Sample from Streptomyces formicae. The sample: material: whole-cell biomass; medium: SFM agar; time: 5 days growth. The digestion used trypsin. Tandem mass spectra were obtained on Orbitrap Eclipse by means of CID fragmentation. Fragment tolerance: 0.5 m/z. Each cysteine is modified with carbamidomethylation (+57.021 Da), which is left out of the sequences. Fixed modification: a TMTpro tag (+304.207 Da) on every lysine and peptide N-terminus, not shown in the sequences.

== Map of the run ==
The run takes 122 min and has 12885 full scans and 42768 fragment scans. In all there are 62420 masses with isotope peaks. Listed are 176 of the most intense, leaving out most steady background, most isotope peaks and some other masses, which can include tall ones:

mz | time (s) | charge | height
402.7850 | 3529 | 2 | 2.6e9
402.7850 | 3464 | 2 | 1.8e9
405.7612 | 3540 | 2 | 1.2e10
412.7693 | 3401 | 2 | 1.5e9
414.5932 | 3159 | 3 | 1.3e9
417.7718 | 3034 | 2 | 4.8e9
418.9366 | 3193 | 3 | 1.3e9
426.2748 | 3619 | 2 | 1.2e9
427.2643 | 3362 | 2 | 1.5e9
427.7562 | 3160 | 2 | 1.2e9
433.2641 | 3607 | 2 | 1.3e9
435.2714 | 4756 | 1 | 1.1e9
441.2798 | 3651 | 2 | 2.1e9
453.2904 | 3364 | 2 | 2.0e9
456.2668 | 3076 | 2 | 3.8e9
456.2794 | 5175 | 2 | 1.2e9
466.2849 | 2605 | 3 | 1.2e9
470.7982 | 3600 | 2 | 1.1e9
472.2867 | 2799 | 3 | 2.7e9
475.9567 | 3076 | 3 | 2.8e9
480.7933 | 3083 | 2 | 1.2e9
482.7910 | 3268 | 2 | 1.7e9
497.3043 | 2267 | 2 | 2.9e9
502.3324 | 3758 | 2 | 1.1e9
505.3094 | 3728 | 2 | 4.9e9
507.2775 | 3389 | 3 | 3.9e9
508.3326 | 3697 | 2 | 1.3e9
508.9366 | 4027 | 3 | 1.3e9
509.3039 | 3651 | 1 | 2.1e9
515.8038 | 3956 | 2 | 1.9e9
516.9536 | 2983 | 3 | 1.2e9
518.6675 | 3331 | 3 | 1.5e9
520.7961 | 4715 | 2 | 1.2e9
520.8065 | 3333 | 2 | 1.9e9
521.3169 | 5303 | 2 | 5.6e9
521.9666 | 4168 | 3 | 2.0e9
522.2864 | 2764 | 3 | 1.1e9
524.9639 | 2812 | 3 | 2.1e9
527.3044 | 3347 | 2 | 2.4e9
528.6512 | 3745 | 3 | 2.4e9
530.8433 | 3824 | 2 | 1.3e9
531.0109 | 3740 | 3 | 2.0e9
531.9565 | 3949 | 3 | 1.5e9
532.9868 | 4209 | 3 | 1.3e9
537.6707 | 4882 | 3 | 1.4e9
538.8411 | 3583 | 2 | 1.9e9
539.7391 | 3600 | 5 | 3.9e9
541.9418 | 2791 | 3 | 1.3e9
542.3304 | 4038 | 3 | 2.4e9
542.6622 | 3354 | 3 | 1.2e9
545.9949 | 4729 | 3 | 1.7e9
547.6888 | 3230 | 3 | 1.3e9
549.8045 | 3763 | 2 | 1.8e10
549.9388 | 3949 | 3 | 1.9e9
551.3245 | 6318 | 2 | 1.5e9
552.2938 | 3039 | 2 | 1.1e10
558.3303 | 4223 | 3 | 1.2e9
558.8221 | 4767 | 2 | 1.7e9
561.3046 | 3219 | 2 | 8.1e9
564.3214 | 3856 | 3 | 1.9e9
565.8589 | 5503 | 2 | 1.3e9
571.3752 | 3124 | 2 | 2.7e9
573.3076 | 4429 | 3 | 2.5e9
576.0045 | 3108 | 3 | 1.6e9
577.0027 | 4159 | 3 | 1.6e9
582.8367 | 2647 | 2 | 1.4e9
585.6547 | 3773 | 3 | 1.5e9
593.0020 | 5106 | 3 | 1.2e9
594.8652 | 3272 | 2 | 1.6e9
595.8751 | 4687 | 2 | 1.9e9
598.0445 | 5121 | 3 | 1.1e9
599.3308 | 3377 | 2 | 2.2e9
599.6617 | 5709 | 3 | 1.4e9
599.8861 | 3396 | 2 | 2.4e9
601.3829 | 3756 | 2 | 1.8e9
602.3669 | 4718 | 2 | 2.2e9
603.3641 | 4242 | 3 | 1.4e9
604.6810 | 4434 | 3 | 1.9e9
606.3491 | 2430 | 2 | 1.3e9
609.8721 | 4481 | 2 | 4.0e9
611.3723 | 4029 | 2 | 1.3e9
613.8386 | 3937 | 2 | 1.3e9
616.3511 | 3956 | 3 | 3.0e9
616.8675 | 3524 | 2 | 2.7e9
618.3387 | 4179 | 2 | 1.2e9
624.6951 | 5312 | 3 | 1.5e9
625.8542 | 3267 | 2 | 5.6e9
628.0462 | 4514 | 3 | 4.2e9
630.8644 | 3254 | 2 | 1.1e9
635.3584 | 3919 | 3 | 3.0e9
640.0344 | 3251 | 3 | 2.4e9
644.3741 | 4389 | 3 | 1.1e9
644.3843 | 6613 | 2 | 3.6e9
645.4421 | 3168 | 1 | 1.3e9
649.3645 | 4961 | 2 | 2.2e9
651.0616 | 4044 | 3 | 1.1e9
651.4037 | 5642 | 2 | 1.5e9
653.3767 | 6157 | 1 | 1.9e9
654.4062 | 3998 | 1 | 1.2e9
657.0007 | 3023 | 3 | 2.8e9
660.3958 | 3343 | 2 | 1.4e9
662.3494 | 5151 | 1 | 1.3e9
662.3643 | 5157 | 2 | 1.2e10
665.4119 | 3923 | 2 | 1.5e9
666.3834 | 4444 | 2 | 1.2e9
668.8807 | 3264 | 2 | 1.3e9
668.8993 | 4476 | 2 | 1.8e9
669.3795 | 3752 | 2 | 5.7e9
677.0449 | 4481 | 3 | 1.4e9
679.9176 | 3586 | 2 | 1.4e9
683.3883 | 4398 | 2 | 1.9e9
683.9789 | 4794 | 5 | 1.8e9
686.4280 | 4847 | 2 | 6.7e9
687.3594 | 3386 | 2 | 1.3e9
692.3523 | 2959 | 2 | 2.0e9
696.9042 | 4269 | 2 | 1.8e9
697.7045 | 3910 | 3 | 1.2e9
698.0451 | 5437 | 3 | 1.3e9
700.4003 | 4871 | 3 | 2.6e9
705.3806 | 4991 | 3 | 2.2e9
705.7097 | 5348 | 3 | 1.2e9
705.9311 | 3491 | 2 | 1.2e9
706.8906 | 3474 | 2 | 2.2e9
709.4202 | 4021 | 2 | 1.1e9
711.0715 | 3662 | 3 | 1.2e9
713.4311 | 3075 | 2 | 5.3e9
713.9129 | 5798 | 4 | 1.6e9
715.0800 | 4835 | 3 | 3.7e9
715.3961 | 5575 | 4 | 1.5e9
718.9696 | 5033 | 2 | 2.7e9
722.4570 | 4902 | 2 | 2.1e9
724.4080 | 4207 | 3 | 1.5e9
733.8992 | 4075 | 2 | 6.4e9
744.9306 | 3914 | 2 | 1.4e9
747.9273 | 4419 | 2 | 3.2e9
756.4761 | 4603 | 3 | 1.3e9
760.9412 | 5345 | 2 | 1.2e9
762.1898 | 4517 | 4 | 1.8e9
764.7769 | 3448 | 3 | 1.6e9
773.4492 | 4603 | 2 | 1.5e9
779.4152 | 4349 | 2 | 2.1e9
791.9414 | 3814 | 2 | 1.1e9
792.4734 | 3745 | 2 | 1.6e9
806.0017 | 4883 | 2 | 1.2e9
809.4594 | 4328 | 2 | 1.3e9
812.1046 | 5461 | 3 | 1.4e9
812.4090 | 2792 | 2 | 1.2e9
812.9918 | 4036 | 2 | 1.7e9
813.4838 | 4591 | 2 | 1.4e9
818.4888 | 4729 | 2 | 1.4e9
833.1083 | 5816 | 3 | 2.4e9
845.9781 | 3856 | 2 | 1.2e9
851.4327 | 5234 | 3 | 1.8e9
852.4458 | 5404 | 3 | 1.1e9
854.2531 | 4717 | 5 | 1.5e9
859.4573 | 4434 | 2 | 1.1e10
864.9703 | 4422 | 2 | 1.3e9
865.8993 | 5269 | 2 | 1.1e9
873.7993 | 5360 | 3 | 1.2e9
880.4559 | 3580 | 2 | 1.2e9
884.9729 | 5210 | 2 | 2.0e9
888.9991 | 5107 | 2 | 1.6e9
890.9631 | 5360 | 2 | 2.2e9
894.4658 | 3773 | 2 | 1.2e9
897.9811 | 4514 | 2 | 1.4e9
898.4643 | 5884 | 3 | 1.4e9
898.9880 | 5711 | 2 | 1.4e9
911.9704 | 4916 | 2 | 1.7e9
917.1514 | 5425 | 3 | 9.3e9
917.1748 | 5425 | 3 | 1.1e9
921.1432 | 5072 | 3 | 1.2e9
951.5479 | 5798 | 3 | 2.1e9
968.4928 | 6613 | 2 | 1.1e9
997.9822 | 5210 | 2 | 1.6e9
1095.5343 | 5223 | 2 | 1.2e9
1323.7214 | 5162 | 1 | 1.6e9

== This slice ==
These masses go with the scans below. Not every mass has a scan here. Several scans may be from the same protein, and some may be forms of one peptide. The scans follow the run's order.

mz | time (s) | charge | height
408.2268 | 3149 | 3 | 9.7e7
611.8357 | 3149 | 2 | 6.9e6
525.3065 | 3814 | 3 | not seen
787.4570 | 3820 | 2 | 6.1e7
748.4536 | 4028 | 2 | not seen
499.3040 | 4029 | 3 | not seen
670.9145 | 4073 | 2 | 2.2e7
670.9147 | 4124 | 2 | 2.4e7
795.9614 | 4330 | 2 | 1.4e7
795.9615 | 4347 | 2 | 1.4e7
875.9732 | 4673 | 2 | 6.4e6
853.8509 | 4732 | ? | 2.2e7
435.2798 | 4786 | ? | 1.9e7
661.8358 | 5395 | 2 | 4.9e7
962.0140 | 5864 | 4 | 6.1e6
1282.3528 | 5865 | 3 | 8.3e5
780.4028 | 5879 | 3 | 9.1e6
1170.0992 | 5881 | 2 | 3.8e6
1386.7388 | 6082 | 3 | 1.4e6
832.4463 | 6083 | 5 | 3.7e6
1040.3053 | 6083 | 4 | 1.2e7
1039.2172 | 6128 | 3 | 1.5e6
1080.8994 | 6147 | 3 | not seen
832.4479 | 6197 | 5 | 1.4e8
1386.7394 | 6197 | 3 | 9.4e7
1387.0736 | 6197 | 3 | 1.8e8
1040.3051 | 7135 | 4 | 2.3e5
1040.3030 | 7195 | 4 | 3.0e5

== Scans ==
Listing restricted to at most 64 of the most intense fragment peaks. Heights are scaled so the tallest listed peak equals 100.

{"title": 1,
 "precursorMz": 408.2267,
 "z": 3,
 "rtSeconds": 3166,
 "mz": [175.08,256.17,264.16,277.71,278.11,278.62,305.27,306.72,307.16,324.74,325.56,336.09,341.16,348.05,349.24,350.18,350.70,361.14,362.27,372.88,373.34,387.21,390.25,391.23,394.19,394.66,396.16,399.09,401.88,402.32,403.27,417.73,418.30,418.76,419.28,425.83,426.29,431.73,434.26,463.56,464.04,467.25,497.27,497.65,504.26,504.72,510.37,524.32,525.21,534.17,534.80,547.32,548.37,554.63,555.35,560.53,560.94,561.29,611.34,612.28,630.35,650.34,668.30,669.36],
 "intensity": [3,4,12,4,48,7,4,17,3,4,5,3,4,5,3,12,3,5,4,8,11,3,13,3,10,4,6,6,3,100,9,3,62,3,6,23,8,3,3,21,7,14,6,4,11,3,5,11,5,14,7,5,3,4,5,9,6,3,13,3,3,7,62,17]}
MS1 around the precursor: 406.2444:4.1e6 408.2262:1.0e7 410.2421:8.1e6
What it could be:
- IHGSYWR (0.99)
Protein: Uncharacterized protein (KY5_6405c, A0A291QIZ3)
Peak identities: 402.32 (precursor-18(3+)), 418.30 (b1), 668.30 (y5), 278.11 (b2(2+)), 669.36 (y5 iso1), 611.34 (y4), 390.25 (a1), 350.18 (b4(2+)), 524.32 (y3), 394.19 (y6-18(2+)), 525.21 (y3 iso1), 555.35 (b2), 361.14 (y2), 175.08 (y1)

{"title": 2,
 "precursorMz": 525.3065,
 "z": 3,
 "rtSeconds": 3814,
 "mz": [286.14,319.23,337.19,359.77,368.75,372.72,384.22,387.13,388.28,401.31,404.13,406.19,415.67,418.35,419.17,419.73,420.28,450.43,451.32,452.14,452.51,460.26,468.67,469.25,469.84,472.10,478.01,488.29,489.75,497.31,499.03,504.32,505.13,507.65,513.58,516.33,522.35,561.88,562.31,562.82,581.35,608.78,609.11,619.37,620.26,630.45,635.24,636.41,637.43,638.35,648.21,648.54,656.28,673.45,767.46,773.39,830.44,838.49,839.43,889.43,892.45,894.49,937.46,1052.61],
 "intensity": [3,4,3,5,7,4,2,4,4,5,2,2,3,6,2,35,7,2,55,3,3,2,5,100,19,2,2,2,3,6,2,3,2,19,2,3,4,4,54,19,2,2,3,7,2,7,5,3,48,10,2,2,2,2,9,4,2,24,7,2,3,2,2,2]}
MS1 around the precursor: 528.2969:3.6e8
What it could be:
- IYGEAVDAK (0.99)
Protein: Uncharacterized protein (KY5_6405c, A0A291QIZ3)
Peak identities: 469.25 (b6(2+) or y6(2+)), 451.32 (y1), 562.31 (b8(2+)), 637.43 (y3), 419.73 (b5(2+)), 838.49 (b5), 767.46 (b4), 368.75 (y4(2+)), 619.37 (y3-18), 839.43 (b5 iso1), 497.31 (y7(2+)), 418.35 (b1), 319.23 (y3(2+)), 522.35 (y2), 452.14 (y1 iso1), 581.35 (b2), 419.17 (b1 iso1), 1052.61 (b7), 620.26 (y3-18 iso1)

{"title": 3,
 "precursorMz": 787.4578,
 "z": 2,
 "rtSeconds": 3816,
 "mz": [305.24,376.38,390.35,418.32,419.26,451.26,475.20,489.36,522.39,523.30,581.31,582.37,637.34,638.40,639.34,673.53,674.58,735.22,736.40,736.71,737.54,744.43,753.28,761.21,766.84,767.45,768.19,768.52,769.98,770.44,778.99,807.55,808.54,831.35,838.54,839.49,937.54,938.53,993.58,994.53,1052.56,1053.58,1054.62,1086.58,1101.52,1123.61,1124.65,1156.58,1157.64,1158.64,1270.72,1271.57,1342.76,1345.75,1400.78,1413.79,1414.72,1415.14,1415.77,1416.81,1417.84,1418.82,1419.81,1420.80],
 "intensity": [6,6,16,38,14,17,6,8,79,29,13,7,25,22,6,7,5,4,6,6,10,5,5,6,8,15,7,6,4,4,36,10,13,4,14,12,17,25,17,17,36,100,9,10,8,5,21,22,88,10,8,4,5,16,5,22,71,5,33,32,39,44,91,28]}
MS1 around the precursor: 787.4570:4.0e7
Same neutral mass as scan 2, at another charge and at about the same time. The peaks in common include that scan's b1, b2, b4, b5, b7, y1, y2 and y3.
What it could be:
- IYGEAVDAK (0.99)
Protein: Uncharacterized protein (KY5_6405c, A0A291QIZ3)
Peak identities: 522.39 (y2), 418.32 (b1), 1052.56 (b7), 523.30 (y2 iso1), 637.34 (y3), 1156.58 (y8), 638.40 (b3), 993.58 (y7), 451.26 (y1), 937.54 (b6), 390.35 (a1), 767.45 (b4), 838.54 (b5), 419.26 (b1 iso1), 581.31 (b2), 807.55 (y5), 639.34 (b3 iso1), 736.40 (y4), 1123.61 (b8)

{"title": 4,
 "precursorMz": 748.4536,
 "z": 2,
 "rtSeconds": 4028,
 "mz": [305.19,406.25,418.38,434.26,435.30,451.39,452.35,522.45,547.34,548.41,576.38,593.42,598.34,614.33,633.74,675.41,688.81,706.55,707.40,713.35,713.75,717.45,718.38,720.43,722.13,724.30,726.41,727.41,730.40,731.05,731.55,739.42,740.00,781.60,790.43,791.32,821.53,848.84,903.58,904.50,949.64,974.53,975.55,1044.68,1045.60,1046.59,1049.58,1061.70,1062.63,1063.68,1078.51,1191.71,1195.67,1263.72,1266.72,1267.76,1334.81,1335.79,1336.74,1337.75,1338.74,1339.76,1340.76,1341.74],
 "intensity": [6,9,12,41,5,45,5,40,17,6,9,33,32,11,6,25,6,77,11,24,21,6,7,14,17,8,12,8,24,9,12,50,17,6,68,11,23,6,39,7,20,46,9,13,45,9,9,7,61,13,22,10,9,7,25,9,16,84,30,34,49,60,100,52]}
What it could be:
- ELQDLAAK (0.99)
Protein: Uncharacterized protein (KY5_6405c, A0A291QIZ3)
Peak identities: 706.55 (y4), 790.43 (b4), 1062.63 (y7), 739.42 (precursor-18(2+)), 974.53 (b6), 1045.60 (b7), 451.39 (y1), 434.26 (b1), 522.45 (y2), 903.58 (b5), 593.42 (y3), 675.41 (b3), 821.53 (y5), 949.64 (y6), 547.34 (b2), 1063.68 (y7 iso1), 1044.68 (y7-18), 707.40 (y4 iso1), 791.32 (b4 iso1), 1046.59 (b7 iso1), 576.38 (y3-17), 975.55 (b6 iso1), 406.25 (a1), 904.50 (b5 iso1), 548.41 (b2 iso1), 452.35 (y1 iso1), 435.30 (b1 iso1)

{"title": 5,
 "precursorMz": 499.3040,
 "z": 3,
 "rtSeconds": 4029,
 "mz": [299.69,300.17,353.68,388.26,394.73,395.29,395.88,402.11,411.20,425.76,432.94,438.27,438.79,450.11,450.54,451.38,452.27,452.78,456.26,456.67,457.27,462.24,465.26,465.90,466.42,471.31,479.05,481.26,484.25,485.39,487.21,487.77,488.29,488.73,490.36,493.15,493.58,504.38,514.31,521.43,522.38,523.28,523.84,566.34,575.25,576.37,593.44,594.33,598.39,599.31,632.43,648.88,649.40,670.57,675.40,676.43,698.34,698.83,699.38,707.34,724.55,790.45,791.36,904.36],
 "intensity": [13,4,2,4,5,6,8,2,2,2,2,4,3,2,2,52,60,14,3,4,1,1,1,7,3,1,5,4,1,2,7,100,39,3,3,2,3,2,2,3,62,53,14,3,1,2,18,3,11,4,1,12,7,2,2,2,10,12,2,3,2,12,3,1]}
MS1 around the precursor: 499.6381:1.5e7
The same neutral mass as scan 4, at another charge and at about the same time. The peaks in common include scan 4's b3, b4, y1, y2 and y3.
What it could be:
- ELQDLAAK (0.99)
Protein: Uncharacterized protein (KY5_6405c, A0A291QIZ3)
Peak identities: 487.77 (b6(2+)), 522.38 (y2), 452.27 (b5(2+)), 451.38 (y1), 593.44 (y3), 790.45 (b4), 395.88 (b4(2+)), 791.36 (b4 iso1), 594.33 (y3 iso1), 576.37 (y3-17), 675.40 (b3)

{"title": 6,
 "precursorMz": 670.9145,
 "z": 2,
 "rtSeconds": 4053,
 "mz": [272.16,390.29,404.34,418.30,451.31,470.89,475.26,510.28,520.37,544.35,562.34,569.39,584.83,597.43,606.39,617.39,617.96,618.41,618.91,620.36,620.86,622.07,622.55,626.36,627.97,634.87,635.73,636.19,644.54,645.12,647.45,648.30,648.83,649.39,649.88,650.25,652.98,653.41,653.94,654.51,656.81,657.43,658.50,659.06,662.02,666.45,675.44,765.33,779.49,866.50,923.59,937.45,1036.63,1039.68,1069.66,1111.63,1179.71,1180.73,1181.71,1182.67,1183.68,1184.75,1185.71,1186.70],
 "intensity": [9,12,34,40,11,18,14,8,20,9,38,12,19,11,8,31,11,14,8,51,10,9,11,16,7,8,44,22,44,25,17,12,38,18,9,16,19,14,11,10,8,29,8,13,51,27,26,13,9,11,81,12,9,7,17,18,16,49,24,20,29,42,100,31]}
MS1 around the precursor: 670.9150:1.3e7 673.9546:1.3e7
What it could be:
- LGSIPPTVPR (0.99)
Protein: Uncharacterized protein (KY5_6405c, A0A291QIZ3)
Peak identities: 923.59 (y9), 662.02 (precursor-18(2+)), 418.30 (b1), 562.34 (b3), 657.43 (b4-18), 666.45 (y6), 675.44 (b4), 649.39 (y6-17), 1069.66 (b8), 647.45 (a4), 475.26 (b2), 569.39 (y5), 390.29 (a1), 866.50 (y8), 544.35 (b3-18), 779.49 (y7), 272.16 (y2), 658.50 (b4-18 iso1)

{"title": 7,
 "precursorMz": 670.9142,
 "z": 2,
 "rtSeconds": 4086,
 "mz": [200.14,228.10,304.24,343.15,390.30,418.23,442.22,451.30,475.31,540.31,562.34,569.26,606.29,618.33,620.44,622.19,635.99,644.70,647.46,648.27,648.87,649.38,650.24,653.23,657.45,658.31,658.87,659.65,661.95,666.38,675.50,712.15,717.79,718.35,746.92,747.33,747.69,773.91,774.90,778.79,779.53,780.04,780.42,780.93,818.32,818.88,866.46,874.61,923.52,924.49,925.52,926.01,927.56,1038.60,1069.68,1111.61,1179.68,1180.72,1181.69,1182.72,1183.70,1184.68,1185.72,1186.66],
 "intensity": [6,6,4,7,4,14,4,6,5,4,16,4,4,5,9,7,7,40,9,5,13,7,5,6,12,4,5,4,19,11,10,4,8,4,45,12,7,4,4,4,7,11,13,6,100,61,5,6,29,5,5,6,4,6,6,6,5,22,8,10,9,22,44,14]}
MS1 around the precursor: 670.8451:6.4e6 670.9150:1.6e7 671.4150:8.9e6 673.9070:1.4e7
The same precursor as scan 6. Recurring here: scan 6's b3, b4, b8, y5, y6, y7, y8 and y9.
What it could be:
- LGSIPPTVPR (0.99)
Protein: Uncharacterized protein (KY5_6405c, A0A291QIZ3)
Peak identities: 923.52 (y9), 661.95 (precursor-18(2+)), 562.34 (b3), 418.23 (b1), 657.45 (b4-18), 666.38 (y6), 675.50 (b4), 647.46 (a4), 649.38 (y6-17), 779.53 (y7), 1069.68 (b8), 866.46 (y8), 924.49 (y9 iso1), 475.31 (b2), 569.26 (y5), 658.31 (b4-18 iso1)

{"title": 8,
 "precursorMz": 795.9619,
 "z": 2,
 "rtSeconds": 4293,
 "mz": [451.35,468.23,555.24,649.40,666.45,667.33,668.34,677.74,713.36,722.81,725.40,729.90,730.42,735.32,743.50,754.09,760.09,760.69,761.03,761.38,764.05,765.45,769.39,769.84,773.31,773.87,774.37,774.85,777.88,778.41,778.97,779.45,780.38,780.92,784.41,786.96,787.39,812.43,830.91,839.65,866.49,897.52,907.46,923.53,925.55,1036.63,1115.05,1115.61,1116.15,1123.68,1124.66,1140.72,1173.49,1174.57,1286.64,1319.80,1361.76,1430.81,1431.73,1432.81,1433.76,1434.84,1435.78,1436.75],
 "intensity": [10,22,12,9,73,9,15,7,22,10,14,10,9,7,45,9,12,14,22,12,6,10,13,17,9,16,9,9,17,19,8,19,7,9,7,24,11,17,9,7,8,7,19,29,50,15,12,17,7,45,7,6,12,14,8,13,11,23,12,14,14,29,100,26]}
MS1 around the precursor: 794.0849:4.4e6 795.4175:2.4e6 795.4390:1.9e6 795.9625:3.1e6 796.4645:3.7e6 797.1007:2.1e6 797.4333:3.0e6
Against scan 6, the neutral mass is about 250.09 Da heavier. Recurring here: that scan's y6, y7, y8 and y9. Shifted by that mass: that scan's b1 to 668.34 (b3 here), b2 to 725.40 (b4 here), b3 to 812.43 (b5 here), b4 to 925.55 (b6 here), b8 to 1319.80 (b10 here).
What it could be:
- YSLGSIPPTVPR (0.99)
Protein: Uncharacterized protein (KY5_6405c, A0A291QIZ3)
Peak identities: 666.45 (y6), 925.55 (b6), 1123.68 (y11), 923.53 (y9), 786.96 (precursor-18(2+)), 468.23 (b1), 907.46 (b6-18), 779.45 (y7), 812.43 (b5), 668.34 (b3), 1036.63 (y10), 725.40 (b4), 1319.80 (b10), 555.24 (b2), 649.40 (y6-17), 667.33 (y6 iso1), 866.49 (y8), 897.52 (a6), 1124.66 (y11 iso1), 780.38 (y7 iso1), 784.41 (a5)

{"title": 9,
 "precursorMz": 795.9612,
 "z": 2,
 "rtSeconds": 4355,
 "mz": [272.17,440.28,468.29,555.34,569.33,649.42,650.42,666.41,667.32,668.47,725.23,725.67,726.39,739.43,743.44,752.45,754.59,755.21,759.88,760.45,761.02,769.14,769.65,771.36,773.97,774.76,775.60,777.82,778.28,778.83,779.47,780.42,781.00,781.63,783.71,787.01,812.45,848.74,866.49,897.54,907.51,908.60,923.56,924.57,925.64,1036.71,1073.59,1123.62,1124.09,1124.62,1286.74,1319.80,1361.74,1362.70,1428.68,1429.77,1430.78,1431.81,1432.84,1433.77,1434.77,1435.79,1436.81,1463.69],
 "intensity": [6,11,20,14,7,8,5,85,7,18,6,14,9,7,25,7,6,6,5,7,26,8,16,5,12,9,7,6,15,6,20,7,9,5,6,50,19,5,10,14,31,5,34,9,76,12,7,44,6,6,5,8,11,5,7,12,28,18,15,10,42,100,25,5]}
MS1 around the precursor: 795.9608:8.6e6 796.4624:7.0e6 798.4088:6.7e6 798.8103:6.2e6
The same precursor as scan 8. Shared peaks include scan 8's b6, b10, y6, y7, y8, y9, y10 and y11.
What it could be:
- YSLGSIPPTVPR (0.99)
Protein: Uncharacterized protein (KY5_6405c, A0A291QIZ3)
Peak identities: 666.41 (y6), 925.64 (b6), 787.01 (precursor-18(2+)), 1123.62 (y11), 923.56 (y9), 907.51 (b6-18), 468.29 (b1), 779.47 (y7), 812.45 (b5), 668.47 (b3), 555.34 (b2), 897.54 (a6), 1036.71 (y10), 440.28 (a1), 866.49 (y8), 924.57 (y9 iso1), 1319.80 (b10), 649.42 (y6-17), 780.42 (y7 iso1), 569.33 (y5), 667.32 (y6 iso1), 272.17 (y2), 908.60 (b6-18 iso1)

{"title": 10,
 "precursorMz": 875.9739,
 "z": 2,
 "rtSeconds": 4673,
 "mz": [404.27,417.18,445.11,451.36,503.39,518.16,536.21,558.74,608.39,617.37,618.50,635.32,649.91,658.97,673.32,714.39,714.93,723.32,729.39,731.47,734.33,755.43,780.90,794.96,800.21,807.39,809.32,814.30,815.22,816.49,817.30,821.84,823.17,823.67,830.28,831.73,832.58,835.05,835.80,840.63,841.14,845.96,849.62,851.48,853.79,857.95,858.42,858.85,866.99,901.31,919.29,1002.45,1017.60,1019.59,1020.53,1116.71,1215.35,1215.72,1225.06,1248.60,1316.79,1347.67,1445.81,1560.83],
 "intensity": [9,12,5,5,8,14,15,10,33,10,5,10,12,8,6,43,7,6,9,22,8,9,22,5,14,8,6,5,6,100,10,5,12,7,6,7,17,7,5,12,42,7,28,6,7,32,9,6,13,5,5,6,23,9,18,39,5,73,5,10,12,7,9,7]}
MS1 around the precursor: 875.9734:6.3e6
What it could be:
- VVDITGQVVTEDAT (0.99)
Protein: Uncharacterized protein (KY5_6405c, A0A291QIZ3)
Peak identities: 1215.72 (b9), 1116.71 (b8), 1017.60 (b7), 731.47 (b4), 1020.53 (y10), 832.58 (b5), 536.21 (y5), 518.16 (y5-18), 866.99 (precursor-18(2+)), 417.18 (y4-18), 1316.79 (b10), 635.32 (y6), 617.37 (y6-18), 1248.60 (y12), 1445.81 (b11), 404.27 (b1), 734.33 (y7), 503.39 (b2), 1560.83 (b12), 1347.67 (y13), 1002.45 (y10-18)

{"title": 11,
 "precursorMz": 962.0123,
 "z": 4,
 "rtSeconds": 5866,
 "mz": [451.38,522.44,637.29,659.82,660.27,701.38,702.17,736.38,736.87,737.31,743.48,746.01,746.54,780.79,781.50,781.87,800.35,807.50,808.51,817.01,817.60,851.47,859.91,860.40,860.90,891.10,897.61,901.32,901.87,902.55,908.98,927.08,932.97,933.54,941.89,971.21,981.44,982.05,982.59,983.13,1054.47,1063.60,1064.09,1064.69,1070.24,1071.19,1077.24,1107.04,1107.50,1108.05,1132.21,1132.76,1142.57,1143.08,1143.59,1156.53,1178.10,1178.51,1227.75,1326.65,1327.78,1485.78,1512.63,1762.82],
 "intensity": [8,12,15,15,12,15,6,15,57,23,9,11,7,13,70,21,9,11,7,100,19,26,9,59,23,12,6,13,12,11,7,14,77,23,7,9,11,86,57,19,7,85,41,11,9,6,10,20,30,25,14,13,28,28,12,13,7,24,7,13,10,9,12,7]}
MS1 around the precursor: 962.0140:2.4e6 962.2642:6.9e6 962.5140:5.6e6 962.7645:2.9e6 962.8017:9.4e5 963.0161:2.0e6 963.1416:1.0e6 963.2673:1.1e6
Against scan 3, the neutral mass is about 2271.12 Da heavier. The peaks in common include scan 3's y1, y2, y3, y4, y5 and y8.
What it could be:
- ITGQVVTEDATAAASYPAPVITDIYGEAVDAK (0.99)
Protein: Uncharacterized protein (KY5_6405c, A0A291QIZ3)
Peak identities: 817.01 (b14(2+)), 982.05 (y16(2+)), 1063.60 (y17(2+)), 932.97 (b16-18(2+)), 781.50 (b13(2+)), 860.40 (b15(2+)), 1107.50 (y18(2+)), 1143.08 (y19(2+)), 1178.51 (y20(2+)), 736.38 (y4), 637.29 (y3), 1132.76 (b8), 1156.53 (y8), 522.44 (y2), 746.01 (b12(2+)), 807.50 (y5), 1485.78 (y11), 743.48 (y11(2+)), 451.38 (y1), 941.89 (b16(2+)), 808.51 (y5 iso1), 1054.47 (y17-18(2+))

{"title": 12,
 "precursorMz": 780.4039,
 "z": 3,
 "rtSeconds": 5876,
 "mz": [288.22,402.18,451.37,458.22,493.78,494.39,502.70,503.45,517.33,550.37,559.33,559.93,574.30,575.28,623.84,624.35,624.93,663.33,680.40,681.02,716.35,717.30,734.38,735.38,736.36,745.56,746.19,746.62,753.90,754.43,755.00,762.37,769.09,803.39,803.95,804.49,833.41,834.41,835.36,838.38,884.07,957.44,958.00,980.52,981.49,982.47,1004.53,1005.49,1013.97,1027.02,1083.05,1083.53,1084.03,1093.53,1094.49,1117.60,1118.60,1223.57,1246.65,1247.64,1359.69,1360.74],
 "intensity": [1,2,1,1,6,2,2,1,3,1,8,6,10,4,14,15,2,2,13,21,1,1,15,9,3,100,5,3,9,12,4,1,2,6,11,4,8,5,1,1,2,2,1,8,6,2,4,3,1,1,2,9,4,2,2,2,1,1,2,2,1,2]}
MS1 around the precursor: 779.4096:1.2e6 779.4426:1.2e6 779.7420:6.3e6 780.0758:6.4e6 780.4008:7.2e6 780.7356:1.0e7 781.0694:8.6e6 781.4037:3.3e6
What it could be:
- SLDDPTALELFVCGDNLR (0.99)
Protein: Aspartate-semialdehyde dehydrogenase (asd, A0A291QCR7)
Peak identities: 734.38 (y6), 623.84 (b9(2+)), 680.40 (b10(2+)), 574.30 (y5), 1083.53 (b17(2+)), 753.90 (b11(2+)), 833.41 (y7), 980.52 (y8), 834.41 (y7 iso1), 1004.53 (b7), 575.28 (y5 iso1), 1005.49 (b7 iso1), 517.33 (y4), 1093.53 (y9), 1117.60 (b8), 402.18 (y3), 1246.65 (b9), 1118.60 (b8 iso1)

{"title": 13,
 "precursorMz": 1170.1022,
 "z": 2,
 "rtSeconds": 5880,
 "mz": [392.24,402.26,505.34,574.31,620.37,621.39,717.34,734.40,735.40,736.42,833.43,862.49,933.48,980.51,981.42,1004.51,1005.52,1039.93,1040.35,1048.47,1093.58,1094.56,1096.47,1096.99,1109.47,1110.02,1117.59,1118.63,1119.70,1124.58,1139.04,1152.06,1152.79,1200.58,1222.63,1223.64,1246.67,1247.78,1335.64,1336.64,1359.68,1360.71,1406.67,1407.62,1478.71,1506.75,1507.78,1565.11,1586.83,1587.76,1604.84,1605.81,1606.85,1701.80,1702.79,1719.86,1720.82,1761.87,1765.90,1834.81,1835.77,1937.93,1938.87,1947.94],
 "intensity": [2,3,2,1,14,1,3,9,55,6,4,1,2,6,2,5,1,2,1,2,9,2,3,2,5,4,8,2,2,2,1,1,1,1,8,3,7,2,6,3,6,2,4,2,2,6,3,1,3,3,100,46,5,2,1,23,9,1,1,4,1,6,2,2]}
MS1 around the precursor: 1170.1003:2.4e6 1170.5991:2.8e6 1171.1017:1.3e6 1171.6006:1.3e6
Same neutral mass as scan 12, at another charge and at about the same time. The peaks in common include scan 12's b8, b9, y3, y5, y6, y7, y8 and y9.
What it could be:
- SLDDPTALELFVCGDNLR (0.99)
Protein: Aspartate-semialdehyde dehydrogenase (asd, A0A291QCR7)
Peak identities: 1604.84 (y14), 735.40 (b4), 1719.86 (y15), 620.37 (b3), 1720.82 (y15 iso1), 1093.58 (y9), 734.40 (y6), 1222.63 (y10), 1117.59 (b8), 1246.67 (b9), 1335.64 (y11), 980.51 (y8), 1359.68 (b10), 736.42 (b4 iso1), 1506.75 (b11), 1937.93 (b15), 1004.51 (b7), 833.43 (y7), 1406.67 (y12), 1834.81 (y16), 1586.83 (y14-18), 402.26 (y3), 1223.64 (y10 iso1), 1336.64 (y11 iso1), 1947.94 (y17), 1938.87 (b15 iso1), 392.24 (b1), 1407.62 (y12 iso1), 981.42 (y8 iso1), 1094.56 (y9 iso1), 1247.78 (b9 iso1), 933.48 (b6), 1701.80 (y15-18), 1118.63 (b8 iso1), 505.34 (b2), 1360.71 (b10 iso1), 1765.90 (b13), 1835.77 (y16 iso1), 621.39 (b3 iso1), 574.31 (y5), 1005.52 (b7 iso1)

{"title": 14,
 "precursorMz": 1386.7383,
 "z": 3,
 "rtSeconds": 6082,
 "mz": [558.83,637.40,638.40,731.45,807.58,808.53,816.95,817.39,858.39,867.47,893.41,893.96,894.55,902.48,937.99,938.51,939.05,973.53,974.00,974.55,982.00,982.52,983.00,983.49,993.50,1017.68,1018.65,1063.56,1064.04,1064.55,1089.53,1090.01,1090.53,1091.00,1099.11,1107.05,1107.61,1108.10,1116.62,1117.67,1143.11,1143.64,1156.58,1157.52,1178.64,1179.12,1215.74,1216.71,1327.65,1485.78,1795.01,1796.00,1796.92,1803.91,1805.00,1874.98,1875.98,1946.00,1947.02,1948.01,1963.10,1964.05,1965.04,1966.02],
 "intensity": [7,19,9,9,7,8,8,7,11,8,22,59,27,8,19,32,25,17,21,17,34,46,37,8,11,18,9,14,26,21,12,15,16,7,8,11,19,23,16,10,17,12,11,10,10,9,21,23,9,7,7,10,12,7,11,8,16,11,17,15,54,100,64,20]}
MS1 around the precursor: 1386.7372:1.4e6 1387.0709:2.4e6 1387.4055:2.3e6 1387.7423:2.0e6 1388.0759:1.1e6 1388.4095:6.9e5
Compared with scan 11, the neutral mass is about 313.17 Da heavier. The peaks in common include that scan's y3, y5, y8, y11, y16(2+), y17(2+) and y18(2+). Moved by the same mass, divided by the ion's charge: scan 11's b14(2+) to 974.00 (b17(2+) here).
What it could be:
- VVDITGQVVTEDATAAASYPAPVITDIYGEAVDAK (0.90)
Protein: Uncharacterized protein (KY5_6405c, A0A291QIZ3)
Peak identities: 1963.10 (y16), 982.52 (y16(2+)), 1064.04 (y17(2+)), 974.00 (b17(2+)), 1215.74 (b9), 637.40 (y3), 1017.68 (b7), 1116.62 (b8), 1089.53 (b19-18(2+)), 1107.05 (y18(2+)), 1946.00 (b17), 1156.58 (y8), 993.50 (y7), 1157.52 (y8 iso1), 1117.67 (b8 iso1), 1018.65 (b7 iso1), 731.45 (b4), 638.40 (y3 iso1), 1874.98 (b16), 558.83 (b8(2+)), 1803.91 (b15), 1795.01 (y14), 1485.78 (y11), 807.58 (y5)

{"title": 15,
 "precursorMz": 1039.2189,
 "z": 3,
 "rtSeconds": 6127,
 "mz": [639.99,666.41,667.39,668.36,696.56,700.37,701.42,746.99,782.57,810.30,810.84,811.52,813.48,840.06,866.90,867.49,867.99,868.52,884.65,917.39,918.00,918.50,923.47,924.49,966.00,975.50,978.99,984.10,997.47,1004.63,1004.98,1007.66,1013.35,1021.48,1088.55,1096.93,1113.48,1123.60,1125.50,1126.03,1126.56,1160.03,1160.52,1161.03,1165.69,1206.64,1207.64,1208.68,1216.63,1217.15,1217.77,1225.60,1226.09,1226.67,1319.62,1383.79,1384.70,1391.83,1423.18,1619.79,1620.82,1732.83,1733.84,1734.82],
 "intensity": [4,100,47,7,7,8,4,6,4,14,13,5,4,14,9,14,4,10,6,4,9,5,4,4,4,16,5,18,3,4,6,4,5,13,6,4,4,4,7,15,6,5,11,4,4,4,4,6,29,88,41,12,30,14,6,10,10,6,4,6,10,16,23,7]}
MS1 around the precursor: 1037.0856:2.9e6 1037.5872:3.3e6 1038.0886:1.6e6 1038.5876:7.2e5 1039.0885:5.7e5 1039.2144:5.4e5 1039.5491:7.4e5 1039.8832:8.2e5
Against scan 8, this peptide measures about 1524.73 Da heavier. Shared peaks include scan 8's y6, y9 and y11.
What it could be:
- DGSQASEQVLNWLPYSLGSIPPTVPR (0.90)
Protein: Uncharacterized protein (KY5_6405c, A0A291QIZ3)
Peak identities: 666.41 (y6), 667.39 (y6 iso1), 1226.09 (b20(2+)), 1216.63 (b20-18(2+)), 1732.83 (b13), 1126.03 (b18(2+)), 1383.79 (y13), 1384.70 (y13 iso1), 866.90 (b13(2+)), 1319.62 (b10), 1619.79 (b12), 1206.64 (b9), 923.47 (y9), 1207.64 (b9 iso1), 1123.60 (y11)

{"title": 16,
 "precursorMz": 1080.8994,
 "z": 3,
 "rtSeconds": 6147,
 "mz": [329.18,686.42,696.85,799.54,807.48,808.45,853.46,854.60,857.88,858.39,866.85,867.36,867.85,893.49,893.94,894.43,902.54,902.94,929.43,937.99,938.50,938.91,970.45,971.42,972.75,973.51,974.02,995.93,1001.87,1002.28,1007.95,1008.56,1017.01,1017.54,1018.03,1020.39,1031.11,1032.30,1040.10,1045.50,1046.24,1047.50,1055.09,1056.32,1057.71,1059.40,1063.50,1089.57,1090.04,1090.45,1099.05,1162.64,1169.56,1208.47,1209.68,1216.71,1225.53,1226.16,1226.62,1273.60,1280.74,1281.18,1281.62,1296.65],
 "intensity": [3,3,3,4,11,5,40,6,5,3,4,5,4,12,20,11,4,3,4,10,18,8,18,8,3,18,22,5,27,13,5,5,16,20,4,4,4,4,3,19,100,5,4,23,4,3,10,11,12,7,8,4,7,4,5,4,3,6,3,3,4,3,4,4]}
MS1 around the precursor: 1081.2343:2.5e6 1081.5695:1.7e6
Relative to scan 14, this peptide measures about 917.52 Da lighter. Recurring here: that scan's b7 and b17(2+). Moved by the same mass: scan 14's y16 to 1045.50 (y10 here).
What it could be:
- VVDITGQVVTEDATAAASYPAPVITDIYG (0.60)
Protein: Uncharacterized protein (KY5_6405c, A0A291QIZ3), if the peptide is right
Peak identities: 974.02 (b17(2+)), 1017.54 (b7), 1045.50 (y10), 938.50 (b16(2+)), 1017.01 (b18(2+)), 893.49 (b15-18(2+)), 1089.57 (b19-18(2+)), 1280.74 (b23(2+)), 902.54 (b15(2+))

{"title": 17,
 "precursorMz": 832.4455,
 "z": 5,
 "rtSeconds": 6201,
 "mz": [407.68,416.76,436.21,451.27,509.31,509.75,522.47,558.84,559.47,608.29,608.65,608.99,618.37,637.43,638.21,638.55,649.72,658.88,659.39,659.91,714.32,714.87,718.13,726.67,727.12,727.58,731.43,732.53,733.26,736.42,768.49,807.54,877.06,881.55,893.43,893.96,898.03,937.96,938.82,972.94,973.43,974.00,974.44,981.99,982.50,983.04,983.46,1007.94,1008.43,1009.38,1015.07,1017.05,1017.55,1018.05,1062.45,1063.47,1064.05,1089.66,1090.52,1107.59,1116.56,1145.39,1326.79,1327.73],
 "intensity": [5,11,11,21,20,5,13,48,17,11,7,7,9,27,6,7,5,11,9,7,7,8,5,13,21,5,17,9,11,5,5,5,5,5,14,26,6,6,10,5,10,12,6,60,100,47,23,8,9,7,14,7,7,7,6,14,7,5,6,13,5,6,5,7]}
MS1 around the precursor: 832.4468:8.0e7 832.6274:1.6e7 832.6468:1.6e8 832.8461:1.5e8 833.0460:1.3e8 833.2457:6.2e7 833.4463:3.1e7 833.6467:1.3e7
The same neutral mass as scan 14, in a different charge state, but 2 min later. Shared peaks include scan 14's b4, b7, b8, b8(2+), b17(2+), y3, y5 and y16(2+).
What it could be:
- VVDITGQVVTEDATAAASYPAPVITDIYGEAVDAK (0.90)
Protein: Uncharacterized protein (KY5_6405c, A0A291QIZ3)
Peak identities: 982.50 (y16(2+)), 558.84 (b8(2+)), 637.43 (y3), 451.27 (y1), 509.31 (b7(2+)), 731.43 (b4), 1063.47 (y17(2+)), 522.47 (y2), 974.00 (b17(2+)), 732.53 (b4 iso1), 618.37 (b3), 1017.55 (b7), 1017.05 (b18(2+)), 898.03 (y14(2+)), 1089.66 (b19-18(2+)), 736.42 (y4), 1116.56 (b8), 807.54 (y5)

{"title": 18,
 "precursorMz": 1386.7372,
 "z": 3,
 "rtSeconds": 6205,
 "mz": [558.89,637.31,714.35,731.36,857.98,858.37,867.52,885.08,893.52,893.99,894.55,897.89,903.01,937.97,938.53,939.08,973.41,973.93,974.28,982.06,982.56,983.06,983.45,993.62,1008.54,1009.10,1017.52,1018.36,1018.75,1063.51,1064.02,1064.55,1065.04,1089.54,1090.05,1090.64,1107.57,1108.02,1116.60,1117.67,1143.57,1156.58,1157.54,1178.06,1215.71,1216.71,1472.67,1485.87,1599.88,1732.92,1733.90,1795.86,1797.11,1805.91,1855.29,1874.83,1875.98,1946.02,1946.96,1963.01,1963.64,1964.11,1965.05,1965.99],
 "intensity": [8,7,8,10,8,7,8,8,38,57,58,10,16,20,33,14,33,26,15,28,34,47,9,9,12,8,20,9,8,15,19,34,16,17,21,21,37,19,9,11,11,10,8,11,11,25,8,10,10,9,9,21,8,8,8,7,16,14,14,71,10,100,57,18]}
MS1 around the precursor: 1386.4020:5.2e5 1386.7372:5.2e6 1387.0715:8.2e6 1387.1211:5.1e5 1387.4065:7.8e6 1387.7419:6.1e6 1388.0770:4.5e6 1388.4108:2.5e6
The same neutral mass as scan 17, at another charge and at about the same time. Shared peaks include scan 17's b4, b7, b8, y3 and y16(2+).
What it could be:
- VVDITGQVVTEDATAAASYPAPVITDIYGEAVDAK (0.90)
Protein: Uncharacterized protein (KY5_6405c, A0A291QIZ3)
Peak identities: 1963.01 (y16), 1107.57 (y18(2+)), 973.41 (b17(2+)), 982.06 (y16(2+)), 1017.52 (b7), 1064.02 (y17(2+)), 1089.54 (b19-18(2+)), 1946.02 (b17), 1946.96 (b17 iso1), 1178.06 (y20(2+)), 1215.71 (b9), 731.36 (b4), 1156.58 (y8), 1485.87 (y11), 993.62 (y7), 1018.36 (b7 iso1), 1116.60 (b8), 1732.92 (b14), 1733.90 (b14 iso1), 1472.67 (y26(2+)), 1157.54 (y8 iso1), 637.31 (y3), 1874.83 (b16)

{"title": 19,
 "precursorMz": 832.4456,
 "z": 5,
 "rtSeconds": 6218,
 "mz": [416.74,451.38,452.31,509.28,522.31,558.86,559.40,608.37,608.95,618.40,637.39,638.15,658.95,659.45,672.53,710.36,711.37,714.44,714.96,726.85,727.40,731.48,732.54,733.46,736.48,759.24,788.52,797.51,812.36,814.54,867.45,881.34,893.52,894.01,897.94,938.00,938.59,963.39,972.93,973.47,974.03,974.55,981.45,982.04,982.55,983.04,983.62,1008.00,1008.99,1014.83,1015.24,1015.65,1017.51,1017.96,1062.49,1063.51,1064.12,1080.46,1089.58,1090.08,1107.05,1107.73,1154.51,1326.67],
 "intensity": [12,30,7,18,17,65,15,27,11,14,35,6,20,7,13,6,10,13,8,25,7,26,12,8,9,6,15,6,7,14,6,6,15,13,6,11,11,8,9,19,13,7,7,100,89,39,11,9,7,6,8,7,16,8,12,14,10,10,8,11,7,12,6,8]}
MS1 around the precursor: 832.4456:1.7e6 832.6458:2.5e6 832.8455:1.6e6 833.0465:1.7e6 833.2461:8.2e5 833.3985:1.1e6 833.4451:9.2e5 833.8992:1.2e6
Same precursor as scan 17 and at about the same time. The peaks in common include that scan's b8(2+), y1, y2, y3, y4, y14(2+), y16(2+) and y17(2+).
What it could be:
- VVDITGQVVTEDATAAASYPAPVITDIYGEAVDAK (0.90)
Protein: Uncharacterized protein (KY5_6405c, A0A291QIZ3)
Peak identities: 982.04 (y16(2+)), 558.86 (b8(2+)), 637.39 (y3), 451.38 (y1), 731.48 (b4), 973.47 (b17(2+)), 522.31 (y2), 1017.51 (b7 or b18(2+)), 618.40 (b3), 1063.51 (y17(2+)), 814.54 (b5-18), 732.54 (b4 iso1), 736.48 (y4), 1008.00 (b18-18(2+)), 1089.58 (b19-18(2+)), 452.31 (y1 iso1), 1107.05 (y18(2+)), 897.94 (y14(2+))

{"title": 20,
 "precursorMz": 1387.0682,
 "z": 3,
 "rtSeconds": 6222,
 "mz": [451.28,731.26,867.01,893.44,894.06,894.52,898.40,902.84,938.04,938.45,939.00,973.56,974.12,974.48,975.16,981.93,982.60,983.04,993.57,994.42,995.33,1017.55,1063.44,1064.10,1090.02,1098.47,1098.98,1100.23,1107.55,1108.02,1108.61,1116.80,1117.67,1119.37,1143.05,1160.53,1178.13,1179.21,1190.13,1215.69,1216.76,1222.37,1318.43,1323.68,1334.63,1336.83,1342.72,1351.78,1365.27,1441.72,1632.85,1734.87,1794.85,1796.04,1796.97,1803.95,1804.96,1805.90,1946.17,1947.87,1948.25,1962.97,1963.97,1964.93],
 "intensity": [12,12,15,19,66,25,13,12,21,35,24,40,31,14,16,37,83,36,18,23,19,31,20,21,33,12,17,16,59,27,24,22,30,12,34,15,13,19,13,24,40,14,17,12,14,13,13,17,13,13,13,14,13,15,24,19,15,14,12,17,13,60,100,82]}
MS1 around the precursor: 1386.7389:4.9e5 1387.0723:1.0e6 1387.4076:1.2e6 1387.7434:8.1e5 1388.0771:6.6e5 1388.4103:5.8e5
What it could be:
- VVDITGQVVTEDATAAASYPAPVITDIYGEAVDAK selected as M+1 (0.60)
Protein: Uncharacterized protein (KY5_6405c, A0A291QIZ3), if the peptide is right
Peak identities: 1962.97 (y16), 1107.55 (y18(2+)), 973.56 (b17(2+)), 981.93 (y16(2+)), 1143.05 (y19(2+)), 1017.55 (b7), 1215.69 (b9), 1116.80 (b8), 938.04 (b16(2+)), 1063.44 (y17(2+)), 1803.95 (b15), 993.57 (y7), 1796.04 (y14 iso1), 1804.96 (b15 iso1), 1222.37 (b22-18(2+)), 1794.85 (y14), 1178.13 (y20(2+)), 451.28 (y1), 731.26 (b4)

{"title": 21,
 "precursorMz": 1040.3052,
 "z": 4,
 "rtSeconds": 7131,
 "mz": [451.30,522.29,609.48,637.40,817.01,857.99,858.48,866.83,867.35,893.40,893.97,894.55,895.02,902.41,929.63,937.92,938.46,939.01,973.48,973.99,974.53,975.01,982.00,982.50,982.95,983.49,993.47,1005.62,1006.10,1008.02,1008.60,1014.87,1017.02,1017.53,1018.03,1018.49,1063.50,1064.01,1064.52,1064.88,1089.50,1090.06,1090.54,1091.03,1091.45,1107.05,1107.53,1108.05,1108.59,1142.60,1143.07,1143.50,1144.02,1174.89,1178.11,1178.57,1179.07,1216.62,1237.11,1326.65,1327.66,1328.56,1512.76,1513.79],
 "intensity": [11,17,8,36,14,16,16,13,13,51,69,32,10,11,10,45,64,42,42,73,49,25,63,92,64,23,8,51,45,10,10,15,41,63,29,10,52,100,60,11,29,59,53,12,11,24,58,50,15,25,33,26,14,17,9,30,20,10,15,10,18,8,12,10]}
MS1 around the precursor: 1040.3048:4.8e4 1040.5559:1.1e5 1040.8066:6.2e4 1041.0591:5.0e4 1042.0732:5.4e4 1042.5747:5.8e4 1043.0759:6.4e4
Same neutral mass as scan 19, in a different charge state, but 15 min later. Recurring here: that scan's y1, y2, y3, y16(2+), y17(2+) and y18(2+).
What it could be:
- VVDITGQVVTEDATAAASYPAPVITDIYGEAVDAK (0.90)
Protein: Uncharacterized protein (KY5_6405c, A0A291QIZ3)
Peak identities: 1064.01 (y17(2+)), 973.99 (b17(2+)), 982.00 (y16(2+)), 1107.53 (y18(2+)), 1017.02 (b18(2+)), 637.40 (y3), 1143.07 (y19(2+)), 1178.57 (y20(2+)), 522.29 (y2), 451.30 (y1), 1008.02 (b18-18(2+)), 993.47 (y7)

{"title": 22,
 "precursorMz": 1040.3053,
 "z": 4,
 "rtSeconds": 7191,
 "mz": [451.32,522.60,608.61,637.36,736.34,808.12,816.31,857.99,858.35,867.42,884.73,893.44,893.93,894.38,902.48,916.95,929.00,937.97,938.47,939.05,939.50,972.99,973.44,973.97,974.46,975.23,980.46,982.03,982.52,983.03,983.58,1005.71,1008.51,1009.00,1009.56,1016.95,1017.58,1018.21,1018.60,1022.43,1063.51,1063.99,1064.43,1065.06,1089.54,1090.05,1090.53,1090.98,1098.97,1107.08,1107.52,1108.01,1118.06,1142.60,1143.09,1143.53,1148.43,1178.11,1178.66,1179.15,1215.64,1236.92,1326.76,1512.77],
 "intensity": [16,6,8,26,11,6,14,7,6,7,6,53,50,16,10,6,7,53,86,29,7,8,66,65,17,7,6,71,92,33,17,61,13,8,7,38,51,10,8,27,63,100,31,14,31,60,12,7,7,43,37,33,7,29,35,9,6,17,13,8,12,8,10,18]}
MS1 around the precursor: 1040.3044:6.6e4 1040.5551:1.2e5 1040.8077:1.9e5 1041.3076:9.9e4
Same precursor as scan 21. Shared peaks include scan 21's y1, y2, y3, y16(2+), y17(2+), y18(2+), y19(2+) and y20(2+).
What it could be:
- VVDITGQVVTEDATAAASYPAPVITDIYGEAVDAK (0.90)
Protein: Uncharacterized protein (KY5_6405c, A0A291QIZ3)
Peak identities: 1063.99 (y17(2+)), 982.03 (y16(2+)), 973.44 (b17(2+)), 1017.58 (b7), 1107.08 (y18(2+)), 1016.95 (b18(2+)), 1143.09 (y19(2+)), 1089.54 (b19-18(2+)), 637.36 (y3), 1512.77 (y27-18(2+)), 1178.11 (y20(2+)), 451.32 (y1), 1008.51 (b18-18(2+) or b18-17(2+)), 1215.64 (b9), 736.34 (y4), 902.48 (b15(2+)), 522.60 (y2)

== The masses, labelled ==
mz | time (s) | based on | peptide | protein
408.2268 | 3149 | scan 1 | IHGSYWR | Uncharacterized protein (A0A291QIZ3)
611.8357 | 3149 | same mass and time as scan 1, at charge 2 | IHGSYWR | Uncharacterized protein (A0A291QIZ3)
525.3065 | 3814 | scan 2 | IYGEAVDAK | Uncharacterized protein (A0A291QIZ3)
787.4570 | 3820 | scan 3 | IYGEAVDAK | Uncharacterized protein (A0A291QIZ3)
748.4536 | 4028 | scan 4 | ELQDLAAK | Uncharacterized protein (A0A291QIZ3)
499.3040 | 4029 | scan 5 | ELQDLAAK | Uncharacterized protein (A0A291QIZ3)
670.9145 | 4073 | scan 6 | LGSIPPTVPR | Uncharacterized protein (A0A291QIZ3)
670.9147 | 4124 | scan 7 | LGSIPPTVPR | Uncharacterized protein (A0A291QIZ3)
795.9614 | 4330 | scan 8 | YSLGSIPPTVPR | Uncharacterized protein (A0A291QIZ3)
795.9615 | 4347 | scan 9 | YSLGSIPPTVPR | Uncharacterized protein (A0A291QIZ3)
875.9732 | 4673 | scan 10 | VVDITGQVVTEDAT | Uncharacterized protein (A0A291QIZ3)
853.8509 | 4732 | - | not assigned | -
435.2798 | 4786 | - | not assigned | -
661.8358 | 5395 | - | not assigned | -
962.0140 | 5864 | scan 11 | ITGQVVTEDATAAASYPAPVITDIYGEAVDAK | Uncharacterized protein (A0A291QIZ3)
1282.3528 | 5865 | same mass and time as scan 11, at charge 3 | ITGQVVTEDATAAASYPAPVITDIYGEAVDAK | Uncharacterized protein (A0A291QIZ3)
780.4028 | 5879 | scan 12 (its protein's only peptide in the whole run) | SLDDPTALELFVCGDNLR | asd (rests on one peptide)
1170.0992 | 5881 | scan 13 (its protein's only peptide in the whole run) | SLDDPTALELFVCGDNLR | asd (rests on one peptide)
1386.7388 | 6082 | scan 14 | VVDITGQVVTEDATAAASYPAPVITDIYGEAVDAK | Uncharacterized protein (A0A291QIZ3)
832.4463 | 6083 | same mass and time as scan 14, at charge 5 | VVDITGQVVTEDATAAASYPAPVITDIYGEAVDAK | Uncharacterized protein (A0A291QIZ3)
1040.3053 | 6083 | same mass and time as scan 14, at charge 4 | VVDITGQVVTEDATAAASYPAPVITDIYGEAVDAK | Uncharacterized protein (A0A291QIZ3)
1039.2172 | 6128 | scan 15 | DGSQASEQVLNWLPYSLGSIPPTVPR | Uncharacterized protein (A0A291QIZ3)
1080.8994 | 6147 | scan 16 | VVDITGQVVTEDATAAASYPAPVITDIYG (uncertain) | Uncharacterized protein (A0A291QIZ3), if the peptide is right
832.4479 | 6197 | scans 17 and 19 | VVDITGQVVTEDATAAASYPAPVITDIYGEAVDAK | Uncharacterized protein (A0A291QIZ3)
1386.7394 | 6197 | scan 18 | VVDITGQVVTEDATAAASYPAPVITDIYGEAVDAK | Uncharacterized protein (A0A291QIZ3)
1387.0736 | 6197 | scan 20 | VVDITGQVVTEDATAAASYPAPVITDIYGEAVDAK selected as M+1 (uncertain) | Uncharacterized protein (A0A291QIZ3), if the peptide is right
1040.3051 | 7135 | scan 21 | VVDITGQVVTEDATAAASYPAPVITDIYGEAVDAK | Uncharacterized protein (A0A291QIZ3)
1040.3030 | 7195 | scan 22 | VVDITGQVVTEDATAAASYPAPVITDIYGEAVDAK | Uncharacterized protein (A0A291QIZ3)

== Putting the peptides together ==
- Scans 1, 2, 3, 4, 5, 6, 7, 8, 9, 10, 11, 14, 15, 17, 18, 19, 21 and 22: 9 peptides of Uncharacterized protein (KY5_6405c, A0A291QIZ3). These scans cover residues 49-81, 98-105 and 143-177 of its 269 residues. Scans 16 and 20 may belong here too.